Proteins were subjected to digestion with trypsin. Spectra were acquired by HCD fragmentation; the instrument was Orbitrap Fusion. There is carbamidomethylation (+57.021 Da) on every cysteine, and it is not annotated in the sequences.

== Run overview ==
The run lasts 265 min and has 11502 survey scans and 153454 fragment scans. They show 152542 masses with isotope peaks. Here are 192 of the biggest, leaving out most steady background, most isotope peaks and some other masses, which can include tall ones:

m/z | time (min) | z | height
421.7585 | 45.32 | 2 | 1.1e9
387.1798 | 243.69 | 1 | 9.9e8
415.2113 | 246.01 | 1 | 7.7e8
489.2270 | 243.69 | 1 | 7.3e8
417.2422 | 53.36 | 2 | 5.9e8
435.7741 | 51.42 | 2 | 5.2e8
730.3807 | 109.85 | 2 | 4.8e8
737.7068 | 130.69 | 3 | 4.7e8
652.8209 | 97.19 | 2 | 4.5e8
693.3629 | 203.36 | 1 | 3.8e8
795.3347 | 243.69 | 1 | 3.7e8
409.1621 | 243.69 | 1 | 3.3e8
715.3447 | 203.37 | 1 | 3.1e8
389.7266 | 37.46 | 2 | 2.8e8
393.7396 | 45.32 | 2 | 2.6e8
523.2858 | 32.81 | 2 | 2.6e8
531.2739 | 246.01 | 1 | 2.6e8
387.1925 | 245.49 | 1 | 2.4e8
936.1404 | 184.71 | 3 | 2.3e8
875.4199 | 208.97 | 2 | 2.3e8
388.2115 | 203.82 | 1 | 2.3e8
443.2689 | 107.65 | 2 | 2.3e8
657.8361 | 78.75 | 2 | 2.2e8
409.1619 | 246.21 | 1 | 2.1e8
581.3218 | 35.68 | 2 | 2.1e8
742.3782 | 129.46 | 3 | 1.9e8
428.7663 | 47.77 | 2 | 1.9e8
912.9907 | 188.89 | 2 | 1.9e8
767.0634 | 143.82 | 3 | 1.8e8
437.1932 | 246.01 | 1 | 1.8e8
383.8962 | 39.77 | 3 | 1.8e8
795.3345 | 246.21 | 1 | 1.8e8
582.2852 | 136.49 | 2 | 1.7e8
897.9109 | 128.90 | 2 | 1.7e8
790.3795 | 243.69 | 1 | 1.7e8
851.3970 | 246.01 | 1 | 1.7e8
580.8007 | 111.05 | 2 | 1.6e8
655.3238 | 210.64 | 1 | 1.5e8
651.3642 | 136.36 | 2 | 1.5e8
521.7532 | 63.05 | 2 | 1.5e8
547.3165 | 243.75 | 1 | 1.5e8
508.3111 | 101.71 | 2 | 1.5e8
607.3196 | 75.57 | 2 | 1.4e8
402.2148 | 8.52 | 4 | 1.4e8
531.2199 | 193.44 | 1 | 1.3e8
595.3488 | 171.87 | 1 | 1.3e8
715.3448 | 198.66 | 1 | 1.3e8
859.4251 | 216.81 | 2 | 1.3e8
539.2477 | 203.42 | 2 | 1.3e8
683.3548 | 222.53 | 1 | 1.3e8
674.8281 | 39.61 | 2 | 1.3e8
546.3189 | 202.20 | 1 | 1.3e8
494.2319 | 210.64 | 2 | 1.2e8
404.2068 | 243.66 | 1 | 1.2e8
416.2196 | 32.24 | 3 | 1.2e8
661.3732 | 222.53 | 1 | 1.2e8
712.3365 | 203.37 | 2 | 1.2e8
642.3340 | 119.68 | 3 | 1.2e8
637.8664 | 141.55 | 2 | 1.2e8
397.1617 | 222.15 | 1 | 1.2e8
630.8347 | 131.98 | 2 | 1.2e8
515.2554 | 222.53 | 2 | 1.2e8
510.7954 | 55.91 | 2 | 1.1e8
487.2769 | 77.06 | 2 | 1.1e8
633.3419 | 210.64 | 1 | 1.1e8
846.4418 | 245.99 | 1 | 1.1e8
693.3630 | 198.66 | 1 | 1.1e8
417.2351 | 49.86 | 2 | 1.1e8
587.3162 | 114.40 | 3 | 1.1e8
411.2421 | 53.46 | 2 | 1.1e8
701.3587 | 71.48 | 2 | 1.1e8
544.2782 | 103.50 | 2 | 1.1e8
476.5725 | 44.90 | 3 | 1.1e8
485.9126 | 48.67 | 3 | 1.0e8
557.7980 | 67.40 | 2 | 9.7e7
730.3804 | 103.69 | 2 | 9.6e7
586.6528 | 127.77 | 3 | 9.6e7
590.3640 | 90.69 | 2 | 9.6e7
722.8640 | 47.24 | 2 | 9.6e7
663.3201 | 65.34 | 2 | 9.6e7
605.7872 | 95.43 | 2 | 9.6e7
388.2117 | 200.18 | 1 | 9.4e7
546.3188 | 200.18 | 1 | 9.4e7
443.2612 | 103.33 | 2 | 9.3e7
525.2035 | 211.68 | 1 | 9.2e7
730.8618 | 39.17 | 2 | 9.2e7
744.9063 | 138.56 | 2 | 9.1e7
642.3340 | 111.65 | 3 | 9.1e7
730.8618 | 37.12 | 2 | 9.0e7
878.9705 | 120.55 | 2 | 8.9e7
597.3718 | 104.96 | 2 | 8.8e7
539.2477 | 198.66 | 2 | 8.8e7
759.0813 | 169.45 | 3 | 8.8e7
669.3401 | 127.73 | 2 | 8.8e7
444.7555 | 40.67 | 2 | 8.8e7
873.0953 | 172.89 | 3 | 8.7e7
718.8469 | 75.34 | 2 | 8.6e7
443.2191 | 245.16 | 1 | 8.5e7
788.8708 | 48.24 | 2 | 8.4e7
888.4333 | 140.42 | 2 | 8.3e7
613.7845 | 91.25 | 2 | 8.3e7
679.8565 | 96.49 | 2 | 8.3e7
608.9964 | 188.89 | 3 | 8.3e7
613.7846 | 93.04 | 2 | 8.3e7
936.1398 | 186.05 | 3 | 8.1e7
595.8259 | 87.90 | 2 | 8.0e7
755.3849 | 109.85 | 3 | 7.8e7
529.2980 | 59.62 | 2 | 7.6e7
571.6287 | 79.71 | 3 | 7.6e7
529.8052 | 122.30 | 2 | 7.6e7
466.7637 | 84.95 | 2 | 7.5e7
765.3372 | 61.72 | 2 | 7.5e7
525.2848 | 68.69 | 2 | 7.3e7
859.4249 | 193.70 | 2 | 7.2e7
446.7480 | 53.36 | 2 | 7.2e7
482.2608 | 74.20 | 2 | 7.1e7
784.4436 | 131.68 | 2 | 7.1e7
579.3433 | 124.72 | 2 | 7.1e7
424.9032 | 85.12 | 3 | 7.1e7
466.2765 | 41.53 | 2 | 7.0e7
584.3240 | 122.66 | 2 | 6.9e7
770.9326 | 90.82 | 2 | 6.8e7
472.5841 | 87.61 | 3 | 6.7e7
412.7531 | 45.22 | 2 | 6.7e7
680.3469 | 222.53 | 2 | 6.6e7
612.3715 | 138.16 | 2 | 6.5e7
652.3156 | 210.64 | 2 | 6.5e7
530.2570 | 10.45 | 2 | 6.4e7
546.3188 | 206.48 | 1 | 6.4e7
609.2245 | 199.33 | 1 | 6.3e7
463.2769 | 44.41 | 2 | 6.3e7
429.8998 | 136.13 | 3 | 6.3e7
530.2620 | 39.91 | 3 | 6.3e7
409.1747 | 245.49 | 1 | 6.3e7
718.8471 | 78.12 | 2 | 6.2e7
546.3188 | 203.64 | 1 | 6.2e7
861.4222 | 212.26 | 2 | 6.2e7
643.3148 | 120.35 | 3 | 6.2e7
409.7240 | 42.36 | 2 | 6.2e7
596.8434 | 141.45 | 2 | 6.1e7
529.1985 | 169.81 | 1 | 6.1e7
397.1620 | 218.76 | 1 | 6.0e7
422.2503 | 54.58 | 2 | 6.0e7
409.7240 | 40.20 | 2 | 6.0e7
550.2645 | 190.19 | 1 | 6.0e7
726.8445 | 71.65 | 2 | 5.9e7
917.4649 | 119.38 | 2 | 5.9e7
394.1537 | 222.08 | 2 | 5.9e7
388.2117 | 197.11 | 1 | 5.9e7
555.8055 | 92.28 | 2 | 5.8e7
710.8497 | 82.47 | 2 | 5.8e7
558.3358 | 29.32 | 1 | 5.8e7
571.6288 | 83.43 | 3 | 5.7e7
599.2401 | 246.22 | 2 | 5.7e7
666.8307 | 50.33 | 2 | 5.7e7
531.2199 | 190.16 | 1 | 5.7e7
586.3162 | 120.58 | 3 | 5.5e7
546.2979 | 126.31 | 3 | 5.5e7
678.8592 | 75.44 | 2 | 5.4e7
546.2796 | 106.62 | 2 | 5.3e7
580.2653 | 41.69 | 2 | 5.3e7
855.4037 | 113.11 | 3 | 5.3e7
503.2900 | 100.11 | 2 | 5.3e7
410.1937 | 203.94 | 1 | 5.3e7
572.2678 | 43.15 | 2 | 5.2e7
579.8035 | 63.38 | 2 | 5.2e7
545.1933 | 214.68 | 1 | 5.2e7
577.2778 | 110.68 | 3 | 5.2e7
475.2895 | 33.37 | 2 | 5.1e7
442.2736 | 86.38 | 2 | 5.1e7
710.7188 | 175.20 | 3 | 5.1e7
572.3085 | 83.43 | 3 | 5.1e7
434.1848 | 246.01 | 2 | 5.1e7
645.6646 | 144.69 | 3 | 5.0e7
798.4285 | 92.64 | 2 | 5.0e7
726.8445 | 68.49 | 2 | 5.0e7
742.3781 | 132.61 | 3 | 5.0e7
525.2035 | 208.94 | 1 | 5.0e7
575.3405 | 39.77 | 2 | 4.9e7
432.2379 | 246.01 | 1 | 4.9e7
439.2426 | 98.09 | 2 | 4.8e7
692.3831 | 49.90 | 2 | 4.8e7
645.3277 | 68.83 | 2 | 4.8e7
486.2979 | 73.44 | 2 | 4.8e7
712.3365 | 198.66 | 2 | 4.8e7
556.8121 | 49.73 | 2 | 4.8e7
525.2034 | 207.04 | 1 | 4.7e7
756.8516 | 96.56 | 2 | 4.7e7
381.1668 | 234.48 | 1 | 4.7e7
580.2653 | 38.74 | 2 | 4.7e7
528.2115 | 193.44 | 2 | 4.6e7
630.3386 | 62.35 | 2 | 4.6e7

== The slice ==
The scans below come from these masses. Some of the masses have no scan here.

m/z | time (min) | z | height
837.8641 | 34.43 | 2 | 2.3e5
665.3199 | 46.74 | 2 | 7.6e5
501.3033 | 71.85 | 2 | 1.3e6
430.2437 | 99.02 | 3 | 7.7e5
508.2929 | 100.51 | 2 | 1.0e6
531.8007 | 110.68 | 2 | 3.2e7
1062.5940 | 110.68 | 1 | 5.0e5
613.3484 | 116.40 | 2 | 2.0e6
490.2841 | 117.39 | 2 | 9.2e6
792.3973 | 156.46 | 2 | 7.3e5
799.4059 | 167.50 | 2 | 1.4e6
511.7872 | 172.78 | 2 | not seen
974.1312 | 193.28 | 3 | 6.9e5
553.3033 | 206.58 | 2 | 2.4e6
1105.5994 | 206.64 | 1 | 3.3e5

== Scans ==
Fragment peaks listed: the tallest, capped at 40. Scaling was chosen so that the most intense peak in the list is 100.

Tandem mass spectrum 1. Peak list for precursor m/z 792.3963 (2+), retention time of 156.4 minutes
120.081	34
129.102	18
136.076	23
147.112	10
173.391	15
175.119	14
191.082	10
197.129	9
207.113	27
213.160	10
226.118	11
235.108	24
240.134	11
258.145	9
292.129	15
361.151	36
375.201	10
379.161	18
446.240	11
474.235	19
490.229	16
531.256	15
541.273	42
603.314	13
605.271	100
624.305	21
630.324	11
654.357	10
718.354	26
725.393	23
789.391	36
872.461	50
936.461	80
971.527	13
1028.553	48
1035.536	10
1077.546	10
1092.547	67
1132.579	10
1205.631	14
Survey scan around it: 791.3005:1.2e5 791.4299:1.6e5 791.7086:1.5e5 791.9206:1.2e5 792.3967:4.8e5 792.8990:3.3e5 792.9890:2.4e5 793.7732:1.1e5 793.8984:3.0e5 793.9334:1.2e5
Putative peptide: SFGSIGVFAIPEM[+15.9949]GR
Probability correct: 99%
Peaks accounted for:
120.081	34	imm F
129.102	18	?
136.076	23	?
147.112	10	?
173.391	15	?
175.119	14	y(1)
191.082	10	?
197.129	9	?
207.113	27	a(2)
213.160	10	?
226.118	11	?
235.108	24	b(2)
240.134	11	internal GSI-H2O
258.145	9	internal GSI
292.129	15	b(3)
361.151	36	b(4)-H2O
375.201	10	internal GVFA
379.161	18	b(4)
446.240	11	?
474.235	19	b(5)-H2O
490.229	16	?
531.256	15	b(6)-H2O
541.273	42	y(5)-CH4SO
603.314	13	?
605.271	100	y(5)
624.305	21	?
630.324	11	b(7)-H2O
654.357	10	y(6)-CH4SO
718.354	26	y(6)
725.393	23	y(7)-CH4SO
789.391	36	y(7)
872.461	50	y(8)-CH4SO
936.461	80	y(8)
971.527	13	y(9)-CH4SO
1028.553	48	y(10)-CH4SO
1035.536	10	y(9)
1077.546	10	?
1092.547	67	y(10)
1132.579	10	?
1205.631	14	?

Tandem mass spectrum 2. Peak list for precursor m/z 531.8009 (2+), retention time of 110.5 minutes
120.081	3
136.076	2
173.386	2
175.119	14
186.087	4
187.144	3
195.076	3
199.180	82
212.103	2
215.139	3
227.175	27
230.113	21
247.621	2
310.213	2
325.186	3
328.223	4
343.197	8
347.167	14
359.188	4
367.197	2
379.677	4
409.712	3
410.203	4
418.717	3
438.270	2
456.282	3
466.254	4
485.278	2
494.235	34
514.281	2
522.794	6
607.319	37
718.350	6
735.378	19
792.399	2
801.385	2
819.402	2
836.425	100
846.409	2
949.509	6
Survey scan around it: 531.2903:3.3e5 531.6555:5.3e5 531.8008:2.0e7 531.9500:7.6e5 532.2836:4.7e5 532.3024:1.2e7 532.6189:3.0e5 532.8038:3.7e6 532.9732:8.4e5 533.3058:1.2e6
Putative peptide: LITQLFGDR
Probability correct: 99%
Peaks accounted for:
120.081	3	imm F
136.076	2	?
173.386	2	?
175.119	14	y(1)
186.087	4	?
187.144	3	internal IT-CO
195.076	3	?
199.180	82	a(2)
212.103	2	internal TQ-H2O
215.139	3	internal IT
227.175	27	b(2)
230.113	21	internal TQ
247.621	2	y(4) 2+
310.213	2	b(3)-H2O
325.186	3	internal ITQ-H2O
328.223	4	b(3)
343.197	8	internal ITQ
347.167	14	y(3)
359.188	4	y(6)-H2O 2+
367.197	2	?
379.677	4	?
409.712	3	y(7)-H2O 2+
410.203	4	y(7)-NH3 2+
418.717	3	y(7) 2+
438.270	2	b(4)-H2O
456.282	3	b(4)
466.254	4	y(8)-H2O 2+
485.278	2	?
494.235	34	y(4)
514.281	2	?
522.794	6	precursor-H2O 2+
607.319	37	y(5)
718.350	6	y(6)-NH3
735.378	19	y(6)
792.399	2	?
801.385	2	?
819.402	2	y(7)-NH3
836.425	100	y(7)
846.409	2	?
949.509	6	y(8)

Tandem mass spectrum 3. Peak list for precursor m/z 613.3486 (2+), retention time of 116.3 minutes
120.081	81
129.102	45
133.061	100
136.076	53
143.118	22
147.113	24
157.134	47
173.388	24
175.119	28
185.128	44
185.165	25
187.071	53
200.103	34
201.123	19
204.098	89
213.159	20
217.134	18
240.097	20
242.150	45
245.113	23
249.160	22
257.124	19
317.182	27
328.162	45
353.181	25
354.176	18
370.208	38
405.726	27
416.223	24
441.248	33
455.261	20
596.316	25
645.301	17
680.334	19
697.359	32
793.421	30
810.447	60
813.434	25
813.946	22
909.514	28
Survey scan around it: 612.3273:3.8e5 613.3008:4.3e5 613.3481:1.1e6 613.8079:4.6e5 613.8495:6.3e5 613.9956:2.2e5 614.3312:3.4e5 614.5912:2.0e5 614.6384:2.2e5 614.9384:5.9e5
Putative peptide: AQQLQQLVLAN
Probability correct: 99%
Peaks accounted for:
120.081	81	?
129.102	45	?
133.061	100	y(1)
136.076	53	?
143.118	22	?
147.113	24	?
157.134	47	internal LA-CO
173.388	24	?
175.119	28	?
185.128	44	internal LA
185.165	25	internal LV-CO
187.071	53	y(2)-NH3
200.103	34	b(2)
201.123	19	?
204.098	89	y(2)
213.159	20	internal LV
217.134	18	?
240.097	20	?
242.150	45	internal QL
245.113	23	?
249.160	22	?
257.124	19	internal QQ
317.182	27	y(3)
328.162	45	b(3)
353.181	25	?
354.176	18	?
370.208	38	internal QQL
405.726	27	?
416.223	24	?
441.248	33	b(4)
455.261	20	?
596.316	25	?
645.301	17	?
680.334	19	b(6)-NH3
697.359	32	b(6)
793.421	30	b(7)-NH3
810.447	60	b(7)
813.434	25	?
813.946	22	?
909.514	28	b(8)

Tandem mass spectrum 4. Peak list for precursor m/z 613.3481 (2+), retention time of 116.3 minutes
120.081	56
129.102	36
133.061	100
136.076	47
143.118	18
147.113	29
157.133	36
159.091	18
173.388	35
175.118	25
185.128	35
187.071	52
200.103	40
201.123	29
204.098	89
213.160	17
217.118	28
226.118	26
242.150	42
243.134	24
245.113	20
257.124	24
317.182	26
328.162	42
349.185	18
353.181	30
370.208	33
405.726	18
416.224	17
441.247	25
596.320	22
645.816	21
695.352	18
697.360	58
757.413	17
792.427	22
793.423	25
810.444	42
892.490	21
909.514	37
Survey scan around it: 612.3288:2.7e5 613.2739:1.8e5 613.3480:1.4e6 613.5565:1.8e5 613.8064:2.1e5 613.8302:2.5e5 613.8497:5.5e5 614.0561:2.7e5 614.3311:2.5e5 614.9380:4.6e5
Same precursor as scan 3 and at about the same time. Shared peaks include scan 3's b(3), b(4), b(6), b(7), b(8), y(1), y(2) and y(3).
Putative peptide: AQQLQQLVLAN
Probability correct: 99%
Peaks accounted for:
120.081	56	?
129.102	36	?
133.061	100	y(1)
136.076	47	?
143.118	18	?
147.113	29	?
157.133	36	internal LA-CO
159.091	18	?
173.388	35	?
175.118	25	?
185.128	35	internal LA
187.071	52	y(2)-NH3
200.103	40	b(2)
201.123	29	?
204.098	89	y(2)
213.160	17	internal LV
217.118	28	?
226.118	26	?
242.150	42	internal QL
243.134	24	?
245.113	20	?
257.124	24	internal QQ
317.182	26	y(3)
328.162	42	b(3)
349.185	18	?
353.181	30	?
370.208	33	internal QQL
405.726	18	?
416.224	17	?
441.247	25	b(4)
596.320	22	?
645.816	21	?
695.352	18	?
697.360	58	b(6)
757.413	17	?
792.427	22	?
793.423	25	b(7)-NH3
810.444	42	b(7)
892.490	21	b(8)-NH3
909.514	37	b(8)

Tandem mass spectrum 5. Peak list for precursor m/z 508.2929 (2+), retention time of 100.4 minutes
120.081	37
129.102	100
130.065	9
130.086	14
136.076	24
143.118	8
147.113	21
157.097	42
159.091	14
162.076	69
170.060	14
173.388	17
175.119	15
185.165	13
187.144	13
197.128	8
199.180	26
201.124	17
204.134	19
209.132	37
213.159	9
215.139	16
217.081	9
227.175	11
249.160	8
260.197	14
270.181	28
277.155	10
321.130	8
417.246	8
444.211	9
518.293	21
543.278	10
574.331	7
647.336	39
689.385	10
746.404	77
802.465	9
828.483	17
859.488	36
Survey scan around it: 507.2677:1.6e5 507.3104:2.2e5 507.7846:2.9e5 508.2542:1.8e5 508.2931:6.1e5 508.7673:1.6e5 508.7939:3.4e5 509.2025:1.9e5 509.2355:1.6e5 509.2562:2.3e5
Putative peptide: [+43.0058]-IIVETNVGK
Probability correct: 90%
Peaks accounted for:
120.081	37	?
129.102	100	a(1)
130.065	9	?
130.086	14	y(1)-NH3
136.076	24	?
143.118	8	?
147.113	21	y(1)
157.097	42	b(1)
159.091	14	?
162.076	69	?
170.060	14	?
173.388	17	?
175.119	15	?
185.165	13	internal IV-CO
187.144	13	?
197.128	8	?
199.180	26	?
201.124	17	?
204.134	19	y(2)
209.132	37	?
213.159	9	internal IV
215.139	16	?
217.081	9	?
227.175	11	?
249.160	8	?
260.197	14	?
270.181	28	b(2)
277.155	10	?
321.130	8	?
417.246	8	y(4)
444.211	9	internal VETN
518.293	21	y(5)
543.278	10	?
574.331	7	?
647.336	39	y(6)
689.385	10	?
746.404	77	y(7)
802.465	9	?
828.483	17	?
859.488	36	y(8)

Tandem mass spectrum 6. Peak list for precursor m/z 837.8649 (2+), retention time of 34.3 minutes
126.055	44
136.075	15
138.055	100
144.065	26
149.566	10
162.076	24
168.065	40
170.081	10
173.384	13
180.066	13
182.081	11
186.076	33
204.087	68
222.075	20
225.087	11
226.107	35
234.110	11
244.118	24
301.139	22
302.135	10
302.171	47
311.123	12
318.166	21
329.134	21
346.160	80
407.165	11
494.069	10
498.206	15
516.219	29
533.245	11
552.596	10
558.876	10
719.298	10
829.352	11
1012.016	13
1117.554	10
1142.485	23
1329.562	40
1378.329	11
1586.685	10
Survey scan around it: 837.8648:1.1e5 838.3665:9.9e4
Putative peptide: not identified

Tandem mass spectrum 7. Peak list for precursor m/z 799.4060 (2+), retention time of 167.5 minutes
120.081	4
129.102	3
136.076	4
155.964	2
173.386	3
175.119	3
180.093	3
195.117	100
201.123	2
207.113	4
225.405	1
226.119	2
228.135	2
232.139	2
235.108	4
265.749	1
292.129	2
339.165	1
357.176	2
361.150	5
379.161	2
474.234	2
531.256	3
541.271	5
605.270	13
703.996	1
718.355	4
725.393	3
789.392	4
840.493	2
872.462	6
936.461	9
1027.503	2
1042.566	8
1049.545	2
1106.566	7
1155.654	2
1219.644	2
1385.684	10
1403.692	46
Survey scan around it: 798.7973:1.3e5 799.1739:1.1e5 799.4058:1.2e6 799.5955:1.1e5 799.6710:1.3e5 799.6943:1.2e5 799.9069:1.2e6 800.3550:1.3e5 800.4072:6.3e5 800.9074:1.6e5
Putative peptide: not identified

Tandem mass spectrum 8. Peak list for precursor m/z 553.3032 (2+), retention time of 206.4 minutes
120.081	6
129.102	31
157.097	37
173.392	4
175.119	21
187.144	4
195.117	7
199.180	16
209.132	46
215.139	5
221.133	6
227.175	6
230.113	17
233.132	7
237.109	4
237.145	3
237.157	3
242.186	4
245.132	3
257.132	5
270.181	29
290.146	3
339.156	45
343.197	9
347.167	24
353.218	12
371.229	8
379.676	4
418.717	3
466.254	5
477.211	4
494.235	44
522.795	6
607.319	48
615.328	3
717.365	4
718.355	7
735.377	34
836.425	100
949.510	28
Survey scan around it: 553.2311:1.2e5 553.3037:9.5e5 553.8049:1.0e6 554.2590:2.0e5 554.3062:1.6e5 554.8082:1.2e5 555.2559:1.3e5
Against scan 2, the neutral mass is about 43.00 Da heavier. Recurring here: that scan's y(1), y(3), y(4), y(5), y(6), y(7), y(7) 2+ and y(8). Moved by the same mass: scan 2's b(2) to 270.18, b(3) to 371.23.
Putative peptide: [+43.0058]-LITQLFGDR
Probability correct: 90%
Peaks accounted for:
120.081	6	imm F
129.102	31	a(1)
157.097	37	b(1)
173.392	4	?
175.119	21	y(1)
187.144	4	internal IT-CO
195.117	7	?
199.180	16	?
209.132	46	?
215.139	5	internal IT
221.133	6	?
227.175	6	?
230.113	17	internal TQ
233.132	7	?
237.109	4	?
237.145	3	?
237.157	3	?
242.186	4	a(2)
245.132	3	?
257.132	5	?
270.181	29	b(2)
290.146	3	y(2)
339.156	45	?
343.197	9	internal ITQ
347.167	24	y(3)
353.218	12	b(3)-H2O
371.229	8	b(3)
379.676	4	?
418.717	3	y(7) 2+
466.254	5	y(8)-H2O 2+
477.211	4	y(4)-NH3
494.235	44	y(4)
522.795	6	?
607.319	48	y(5)
615.328	3	?
717.365	4	y(6)-H2O
718.355	7	y(6)-NH3
735.377	34	y(6)
836.425	100	y(7)
949.510	28	y(8)

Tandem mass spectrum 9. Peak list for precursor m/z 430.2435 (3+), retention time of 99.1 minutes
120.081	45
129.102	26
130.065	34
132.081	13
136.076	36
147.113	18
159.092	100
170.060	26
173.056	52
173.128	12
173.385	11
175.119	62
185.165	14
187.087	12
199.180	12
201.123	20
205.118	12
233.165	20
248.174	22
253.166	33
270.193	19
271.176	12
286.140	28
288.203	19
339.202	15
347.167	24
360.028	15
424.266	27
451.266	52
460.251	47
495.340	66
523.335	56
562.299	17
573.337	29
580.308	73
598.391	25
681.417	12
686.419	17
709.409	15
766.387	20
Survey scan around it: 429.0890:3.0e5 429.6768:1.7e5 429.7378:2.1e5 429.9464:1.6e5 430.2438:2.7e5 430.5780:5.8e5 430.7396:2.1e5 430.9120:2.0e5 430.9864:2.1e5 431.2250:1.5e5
Putative peptide: LRPGVWEYIR
Probability correct: 99%
Peaks accounted for:
120.081	45	?
129.102	26	?
130.065	34	?
132.081	13	?
136.076	36	imm Y
147.113	18	?
159.092	100	imm W
170.060	26	?
173.056	52	?
173.128	12	?
173.385	11	?
175.119	62	y(1)
185.165	14	?
187.087	12	?
199.180	12	?
201.123	20	?
205.118	12	?
233.165	20	?
248.174	22	?
253.166	33	b(2)-NH3
270.193	19	b(2)
271.176	12	y(2)-NH3
286.140	28	?
288.203	19	y(2)
339.202	15	?
347.167	24	?
360.028	15	?
424.266	27	b(4)
451.266	52	y(3)
460.251	47	?
495.340	66	a(5)
523.335	56	b(5)
562.299	17	y(4)-H2O
573.337	29	?
580.308	73	y(4)
598.391	25	?
681.417	12	a(6)
686.419	17	?
709.409	15	b(6)
766.387	20	y(5)

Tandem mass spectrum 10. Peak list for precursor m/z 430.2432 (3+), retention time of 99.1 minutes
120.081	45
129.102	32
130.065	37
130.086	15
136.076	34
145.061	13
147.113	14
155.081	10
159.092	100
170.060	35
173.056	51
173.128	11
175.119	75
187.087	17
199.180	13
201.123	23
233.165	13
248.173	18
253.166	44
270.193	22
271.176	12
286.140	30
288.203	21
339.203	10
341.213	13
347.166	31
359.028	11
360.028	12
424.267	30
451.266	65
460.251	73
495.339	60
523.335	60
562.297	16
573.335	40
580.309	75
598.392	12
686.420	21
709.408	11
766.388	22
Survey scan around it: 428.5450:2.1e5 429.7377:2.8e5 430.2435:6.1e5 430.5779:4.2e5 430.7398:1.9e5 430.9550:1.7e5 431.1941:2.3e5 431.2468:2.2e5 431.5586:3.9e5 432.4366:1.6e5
Same precursor as scan 9 and at about the same time. The peaks in common include that scan's b(4), b(5), b(6), y(1), y(2), y(3), y(4) and y(5).
Putative peptide: LRPGVWEYIR
Probability correct: 99%
Peaks accounted for:
120.081	45	?
129.102	32	?
130.065	37	?
130.086	15	?
136.076	34	imm Y
145.061	13	?
147.113	14	?
155.081	10	internal PG
159.092	100	imm W
170.060	35	?
173.056	51	?
173.128	11	?
175.119	75	y(1)
187.087	17	?
199.180	13	?
201.123	23	?
233.165	13	?
248.173	18	?
253.166	44	b(2)-NH3
270.193	22	b(2)
271.176	12	y(2)-NH3
286.140	30	?
288.203	21	y(2)
339.203	10	?
341.213	13	?
347.166	31	?
359.028	11	?
360.028	12	?
424.267	30	b(4)
451.266	65	y(3)
460.251	73	?
495.339	60	a(5)
523.335	60	b(5)
562.297	16	y(4)-H2O
573.335	40	?
580.309	75	y(4)
598.392	12	?
686.420	21	?
709.408	11	b(6)
766.388	22	y(5)

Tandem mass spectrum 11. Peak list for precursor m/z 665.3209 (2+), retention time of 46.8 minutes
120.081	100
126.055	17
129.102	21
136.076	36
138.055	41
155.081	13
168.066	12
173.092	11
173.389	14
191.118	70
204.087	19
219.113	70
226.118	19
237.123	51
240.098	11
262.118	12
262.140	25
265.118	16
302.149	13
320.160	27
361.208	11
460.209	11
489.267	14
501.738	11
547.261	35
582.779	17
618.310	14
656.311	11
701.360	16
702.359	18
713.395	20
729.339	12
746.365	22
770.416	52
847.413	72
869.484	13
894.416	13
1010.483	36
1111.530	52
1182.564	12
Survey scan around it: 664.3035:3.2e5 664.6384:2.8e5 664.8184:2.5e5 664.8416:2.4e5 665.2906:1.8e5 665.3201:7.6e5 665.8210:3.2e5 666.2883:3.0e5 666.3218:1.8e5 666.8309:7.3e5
Putative peptide: FATYTQEQVDK
Probability correct: 99%
Peaks accounted for:
120.081	100	imm F
126.055	17	?
129.102	21	y(1)-H2O
136.076	36	imm Y
138.055	41	?
155.081	13	internal AT-H2O
168.066	12	?
173.092	11	internal AT
173.389	14	?
191.118	70	a(2)
204.087	19	?
219.113	70	b(2)
226.118	19	?
237.123	51	internal TY-CO
240.098	11	?
262.118	12	?
262.140	25	y(2)
265.118	16	internal TY
302.149	13	b(3)-H2O
320.160	27	b(3)
361.208	11	y(3)
460.209	11	?
489.267	14	y(4)
501.738	11	?
547.261	35	y(9)-H2O 2+
582.779	17	y(10)-H2O 2+
618.310	14	y(5)
656.311	11	precursor-H2O 2+
701.360	16	?
702.359	18	?
713.395	20	?
729.339	12	y(6)-NH3
746.365	22	y(6)
770.416	52	?
847.413	72	y(7)
869.484	13	?
894.416	13	?
1010.483	36	y(8)
1111.530	52	y(9)
1182.564	12	y(10)

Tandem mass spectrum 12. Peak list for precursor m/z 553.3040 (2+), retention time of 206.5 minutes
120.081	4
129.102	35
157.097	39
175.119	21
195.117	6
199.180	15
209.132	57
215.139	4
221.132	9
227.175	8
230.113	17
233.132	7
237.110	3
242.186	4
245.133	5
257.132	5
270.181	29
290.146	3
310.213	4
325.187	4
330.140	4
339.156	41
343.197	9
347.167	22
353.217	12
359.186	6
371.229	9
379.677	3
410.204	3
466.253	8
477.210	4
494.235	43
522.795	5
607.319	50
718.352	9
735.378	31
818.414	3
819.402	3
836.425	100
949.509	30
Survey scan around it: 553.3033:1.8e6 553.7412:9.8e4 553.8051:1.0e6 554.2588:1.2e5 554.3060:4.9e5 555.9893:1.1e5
The same precursor as scan 8 and at about the same time. Recurring here: that scan's y(1), y(2), y(3), y(4), y(5), y(6), y(7) and y(8).
Putative peptide: [+43.0058]-LITQLFGDR
Probability correct: 85%
Peaks accounted for:
120.081	4	imm F
129.102	35	a(1)
157.097	39	b(1)
175.119	21	y(1)
195.117	6	?
199.180	15	?
209.132	57	?
215.139	4	internal IT
221.132	9	?
227.175	8	?
230.113	17	internal TQ
233.132	7	?
237.110	3	?
242.186	4	a(2)
245.133	5	?
257.132	5	?
270.181	29	b(2)
290.146	3	y(2)
310.213	4	?
325.187	4	internal ITQ-H2O
330.140	4	y(3)-NH3
339.156	41	?
343.197	9	internal ITQ
347.167	22	y(3)
353.217	12	b(3)-H2O
359.186	6	y(6)-H2O 2+
371.229	9	b(3)
379.677	3	?
410.204	3	y(7)-NH3 2+
466.253	8	y(8)-H2O 2+
477.210	4	y(4)-NH3
494.235	43	y(4)
522.795	5	?
607.319	50	y(5)
718.352	9	y(6)-NH3
735.378	31	y(6)
818.414	3	y(7)-H2O
819.402	3	y(7)-NH3
836.425	100	y(7)
949.509	30	y(8)

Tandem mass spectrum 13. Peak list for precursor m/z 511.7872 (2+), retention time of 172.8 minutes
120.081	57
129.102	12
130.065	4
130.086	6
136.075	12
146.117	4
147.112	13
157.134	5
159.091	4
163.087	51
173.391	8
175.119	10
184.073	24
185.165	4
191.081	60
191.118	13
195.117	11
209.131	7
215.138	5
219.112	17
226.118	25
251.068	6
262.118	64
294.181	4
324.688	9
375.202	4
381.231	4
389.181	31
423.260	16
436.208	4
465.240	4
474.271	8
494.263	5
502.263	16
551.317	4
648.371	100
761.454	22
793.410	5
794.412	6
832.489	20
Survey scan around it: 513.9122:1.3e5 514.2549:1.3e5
Putative peptide: [+43.0058]-FALPQYLK
Probability correct: 85%
Peaks accounted for:
120.081	57	imm F
129.102	12	y(1)-H2O
130.065	4	?
130.086	6	y(1)-NH3
136.075	12	imm Y
146.117	4	?
147.112	13	y(1)
157.134	5	?
159.091	4	?
163.087	51	a(1)
173.391	8	?
175.119	10	?
184.073	24	?
185.165	4	?
191.081	60	b(1)
191.118	13	?
195.117	11	?
209.131	7	?
215.138	5	?
219.112	17	?
226.118	25	internal PQ
251.068	6	?
262.118	64	b(2)
294.181	4	?
324.688	9	y(5) 2+
375.202	4	b(3)
381.231	4	y(6) 2+
389.181	31	internal PQY
423.260	16	y(3)
436.208	4	?
465.240	4	?
474.271	8	?
494.263	5	?
502.263	16	internal LPQY
551.317	4	y(4)
648.371	100	y(5)
761.454	22	y(6)
793.410	5	?
794.412	6	?
832.489	20	y(7)

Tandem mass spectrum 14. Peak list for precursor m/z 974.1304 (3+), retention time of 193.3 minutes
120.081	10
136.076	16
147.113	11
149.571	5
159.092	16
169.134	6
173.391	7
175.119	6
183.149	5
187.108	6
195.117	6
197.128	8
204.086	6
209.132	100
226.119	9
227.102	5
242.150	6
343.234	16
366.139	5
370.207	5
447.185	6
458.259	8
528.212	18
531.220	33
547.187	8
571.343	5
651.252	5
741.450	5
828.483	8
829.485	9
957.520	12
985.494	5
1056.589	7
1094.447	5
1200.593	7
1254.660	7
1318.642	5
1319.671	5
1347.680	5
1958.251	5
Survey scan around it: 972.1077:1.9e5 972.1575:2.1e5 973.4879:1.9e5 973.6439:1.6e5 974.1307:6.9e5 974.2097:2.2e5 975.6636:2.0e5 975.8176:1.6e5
Putative peptide: NSPVGTGFNAAN[+0.9840]GEWVDM[+15.9949]VESGIIDPVK
Probability correct: 40%
Not ruled out: NSPVGTGFNAANGEWVDM[+15.9949]VESGIIDPVK selected as M+1, 25%; NSPVGTGFN[+0.9840]AANGEWVDM[+15.9949]VESGIIDPVK, 10%; N[+0.9840]SPVGTGFNAANGEWVDM[+15.9949]VESGIIDPVK, 10%
The extra dalton could be deamidation or an isotope peak.
Peaks accounted for (top candidate):
120.081	10	imm F
136.076	16	?
147.113	11	y(1)
149.571	5	?
159.092	16	imm W
169.134	6	?
173.391	7	?
175.119	6	?
183.149	5	?
187.108	6	?
195.117	6	?
197.128	8	?
204.086	6	?
209.132	100	?
226.119	9	?
227.102	5	?
242.150	6	?
343.234	16	y(3)
366.139	5	?
370.207	5	?
447.185	6	?
458.259	8	y(4)
528.212	18	?
531.220	33	?
547.187	8	?
571.343	5	y(5)
651.252	5	?
741.450	5	y(7)
828.483	8	y(8)
829.485	9	?
957.520	12	y(9)
985.494	5	?
1056.589	7	y(10)
1094.447	5	?
1200.593	7	?
1254.660	7	y(12)-CH4SO
1318.642	5	y(12)
1319.671	5	?
1347.680	5	?
1958.251	5	?

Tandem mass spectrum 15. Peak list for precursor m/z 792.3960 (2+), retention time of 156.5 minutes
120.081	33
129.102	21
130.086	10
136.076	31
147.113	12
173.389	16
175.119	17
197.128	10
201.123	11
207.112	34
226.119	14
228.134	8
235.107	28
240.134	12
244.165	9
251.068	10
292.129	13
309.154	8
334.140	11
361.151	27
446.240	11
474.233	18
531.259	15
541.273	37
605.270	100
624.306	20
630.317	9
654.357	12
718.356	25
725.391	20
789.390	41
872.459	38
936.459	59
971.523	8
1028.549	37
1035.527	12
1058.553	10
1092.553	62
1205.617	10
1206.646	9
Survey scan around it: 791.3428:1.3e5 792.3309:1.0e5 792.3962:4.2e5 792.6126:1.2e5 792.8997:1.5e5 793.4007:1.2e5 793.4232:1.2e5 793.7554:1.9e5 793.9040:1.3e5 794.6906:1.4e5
Same precursor as scan 1 and at about the same time. Recurring here: that scan's b(3), y(1), y(5), y(6), y(7), y(8), y(9) and y(10).
Putative peptide: SFGSIGVFAIPEM[+15.9949]GR
Probability correct: 99%
Peaks accounted for:
120.081	33	imm F
129.102	21	?
130.086	10	?
136.076	31	?
147.113	12	?
173.389	16	?
175.119	17	y(1)
197.128	10	?
201.123	11	internal SI
207.112	34	a(2)
226.119	14	?
228.134	8	?
235.107	28	b(2)
240.134	12	?
244.165	9	?
251.068	10	?
292.129	13	b(3)
309.154	8	?
334.140	11	?
361.151	27	b(4)-H2O
446.240	11	?
474.233	18	b(5)-H2O
531.259	15	b(6)-H2O
541.273	37	y(5)-CH4SO
605.270	100	y(5)
624.306	20	?
630.317	9	?
654.357	12	y(6)-CH4SO
718.356	25	y(6)
725.391	20	y(7)-CH4SO
789.390	41	y(7)
872.459	38	y(8)-CH4SO
936.459	59	y(8)
971.523	8	y(9)-CH4SO
1028.549	37	y(10)-CH4SO
1035.527	12	y(9)
1058.553	10	?
1092.553	62	y(10)
1205.617	10	b(12)
1206.646	9	?

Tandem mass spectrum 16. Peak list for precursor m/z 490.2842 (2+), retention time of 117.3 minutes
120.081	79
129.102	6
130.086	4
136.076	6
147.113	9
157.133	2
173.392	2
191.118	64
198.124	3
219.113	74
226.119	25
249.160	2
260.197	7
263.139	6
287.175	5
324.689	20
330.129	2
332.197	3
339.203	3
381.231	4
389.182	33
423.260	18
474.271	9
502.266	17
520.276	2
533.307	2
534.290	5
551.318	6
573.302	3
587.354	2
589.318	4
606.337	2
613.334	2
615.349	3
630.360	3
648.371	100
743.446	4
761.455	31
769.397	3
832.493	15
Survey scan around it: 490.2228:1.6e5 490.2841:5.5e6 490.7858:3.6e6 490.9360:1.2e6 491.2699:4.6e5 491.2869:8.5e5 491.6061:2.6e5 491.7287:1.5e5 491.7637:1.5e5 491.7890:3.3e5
Relative to scan 13, this peptide measures about 43.01 Da lighter. Recurring here: that scan's y(1), y(3), y(4), y(5), y(5) 2+, y(6), y(6) 2+ and y(7). Moved by the same mass: scan 13's b(2) to 219.11, b(3) to 332.20.
Putative peptide: FALPQYLK
Probability correct: 99%
Peaks accounted for:
120.081	79	imm F
129.102	6	y(1)-H2O
130.086	4	y(1)-NH3
136.076	6	imm Y
147.113	9	y(1)
157.133	2	?
173.392	2	?
191.118	64	a(2)
198.124	3	internal PQ-CO
219.113	74	b(2)
226.119	25	internal PQ
249.160	2	?
260.197	7	y(2)
263.139	6	?
287.175	5	?
324.689	20	y(5) 2+
330.129	2	?
332.197	3	b(3)
339.203	3	internal LPQ
381.231	4	y(6) 2+
389.182	33	internal PQY
423.260	18	y(3)
474.271	9	?
502.266	17	internal LPQY
520.276	2	?
533.307	2	y(4)-H2O
534.290	5	y(4)-NH3
551.318	6	y(4)
573.302	3	?
587.354	2	?
589.318	4	?
606.337	2	?
613.334	2	?
615.349	3	?
630.360	3	?
648.371	100	y(5)
743.446	4	?
761.455	31	y(6)
769.397	3	?
832.493	15	y(7)

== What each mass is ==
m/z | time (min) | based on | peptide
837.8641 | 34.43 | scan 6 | unassigned
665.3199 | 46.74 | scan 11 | FATYTQEQVDK
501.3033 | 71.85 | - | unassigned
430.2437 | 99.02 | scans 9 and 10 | LRPGVWEYIR
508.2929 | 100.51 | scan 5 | [+43.0058]-IIVETNVGK
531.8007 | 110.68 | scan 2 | LITQLFGDR
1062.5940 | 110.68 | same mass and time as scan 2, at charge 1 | LITQLFGDR
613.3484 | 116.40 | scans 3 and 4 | AQQLQQLVLAN
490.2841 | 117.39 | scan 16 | FALPQYLK
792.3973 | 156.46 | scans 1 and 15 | SFGSIGVFAIPEM[+15.9949]GR
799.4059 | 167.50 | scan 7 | unassigned
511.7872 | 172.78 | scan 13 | [+43.0058]-FALPQYLK
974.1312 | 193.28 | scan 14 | NSPVGTGFNAAN[+0.9840]GEWVDM[+15.9949]VESGIIDPVK (uncertain)
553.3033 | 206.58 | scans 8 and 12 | [+43.0058]-LITQLFGDR
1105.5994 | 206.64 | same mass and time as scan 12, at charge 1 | [+43.0058]-LITQLFGDR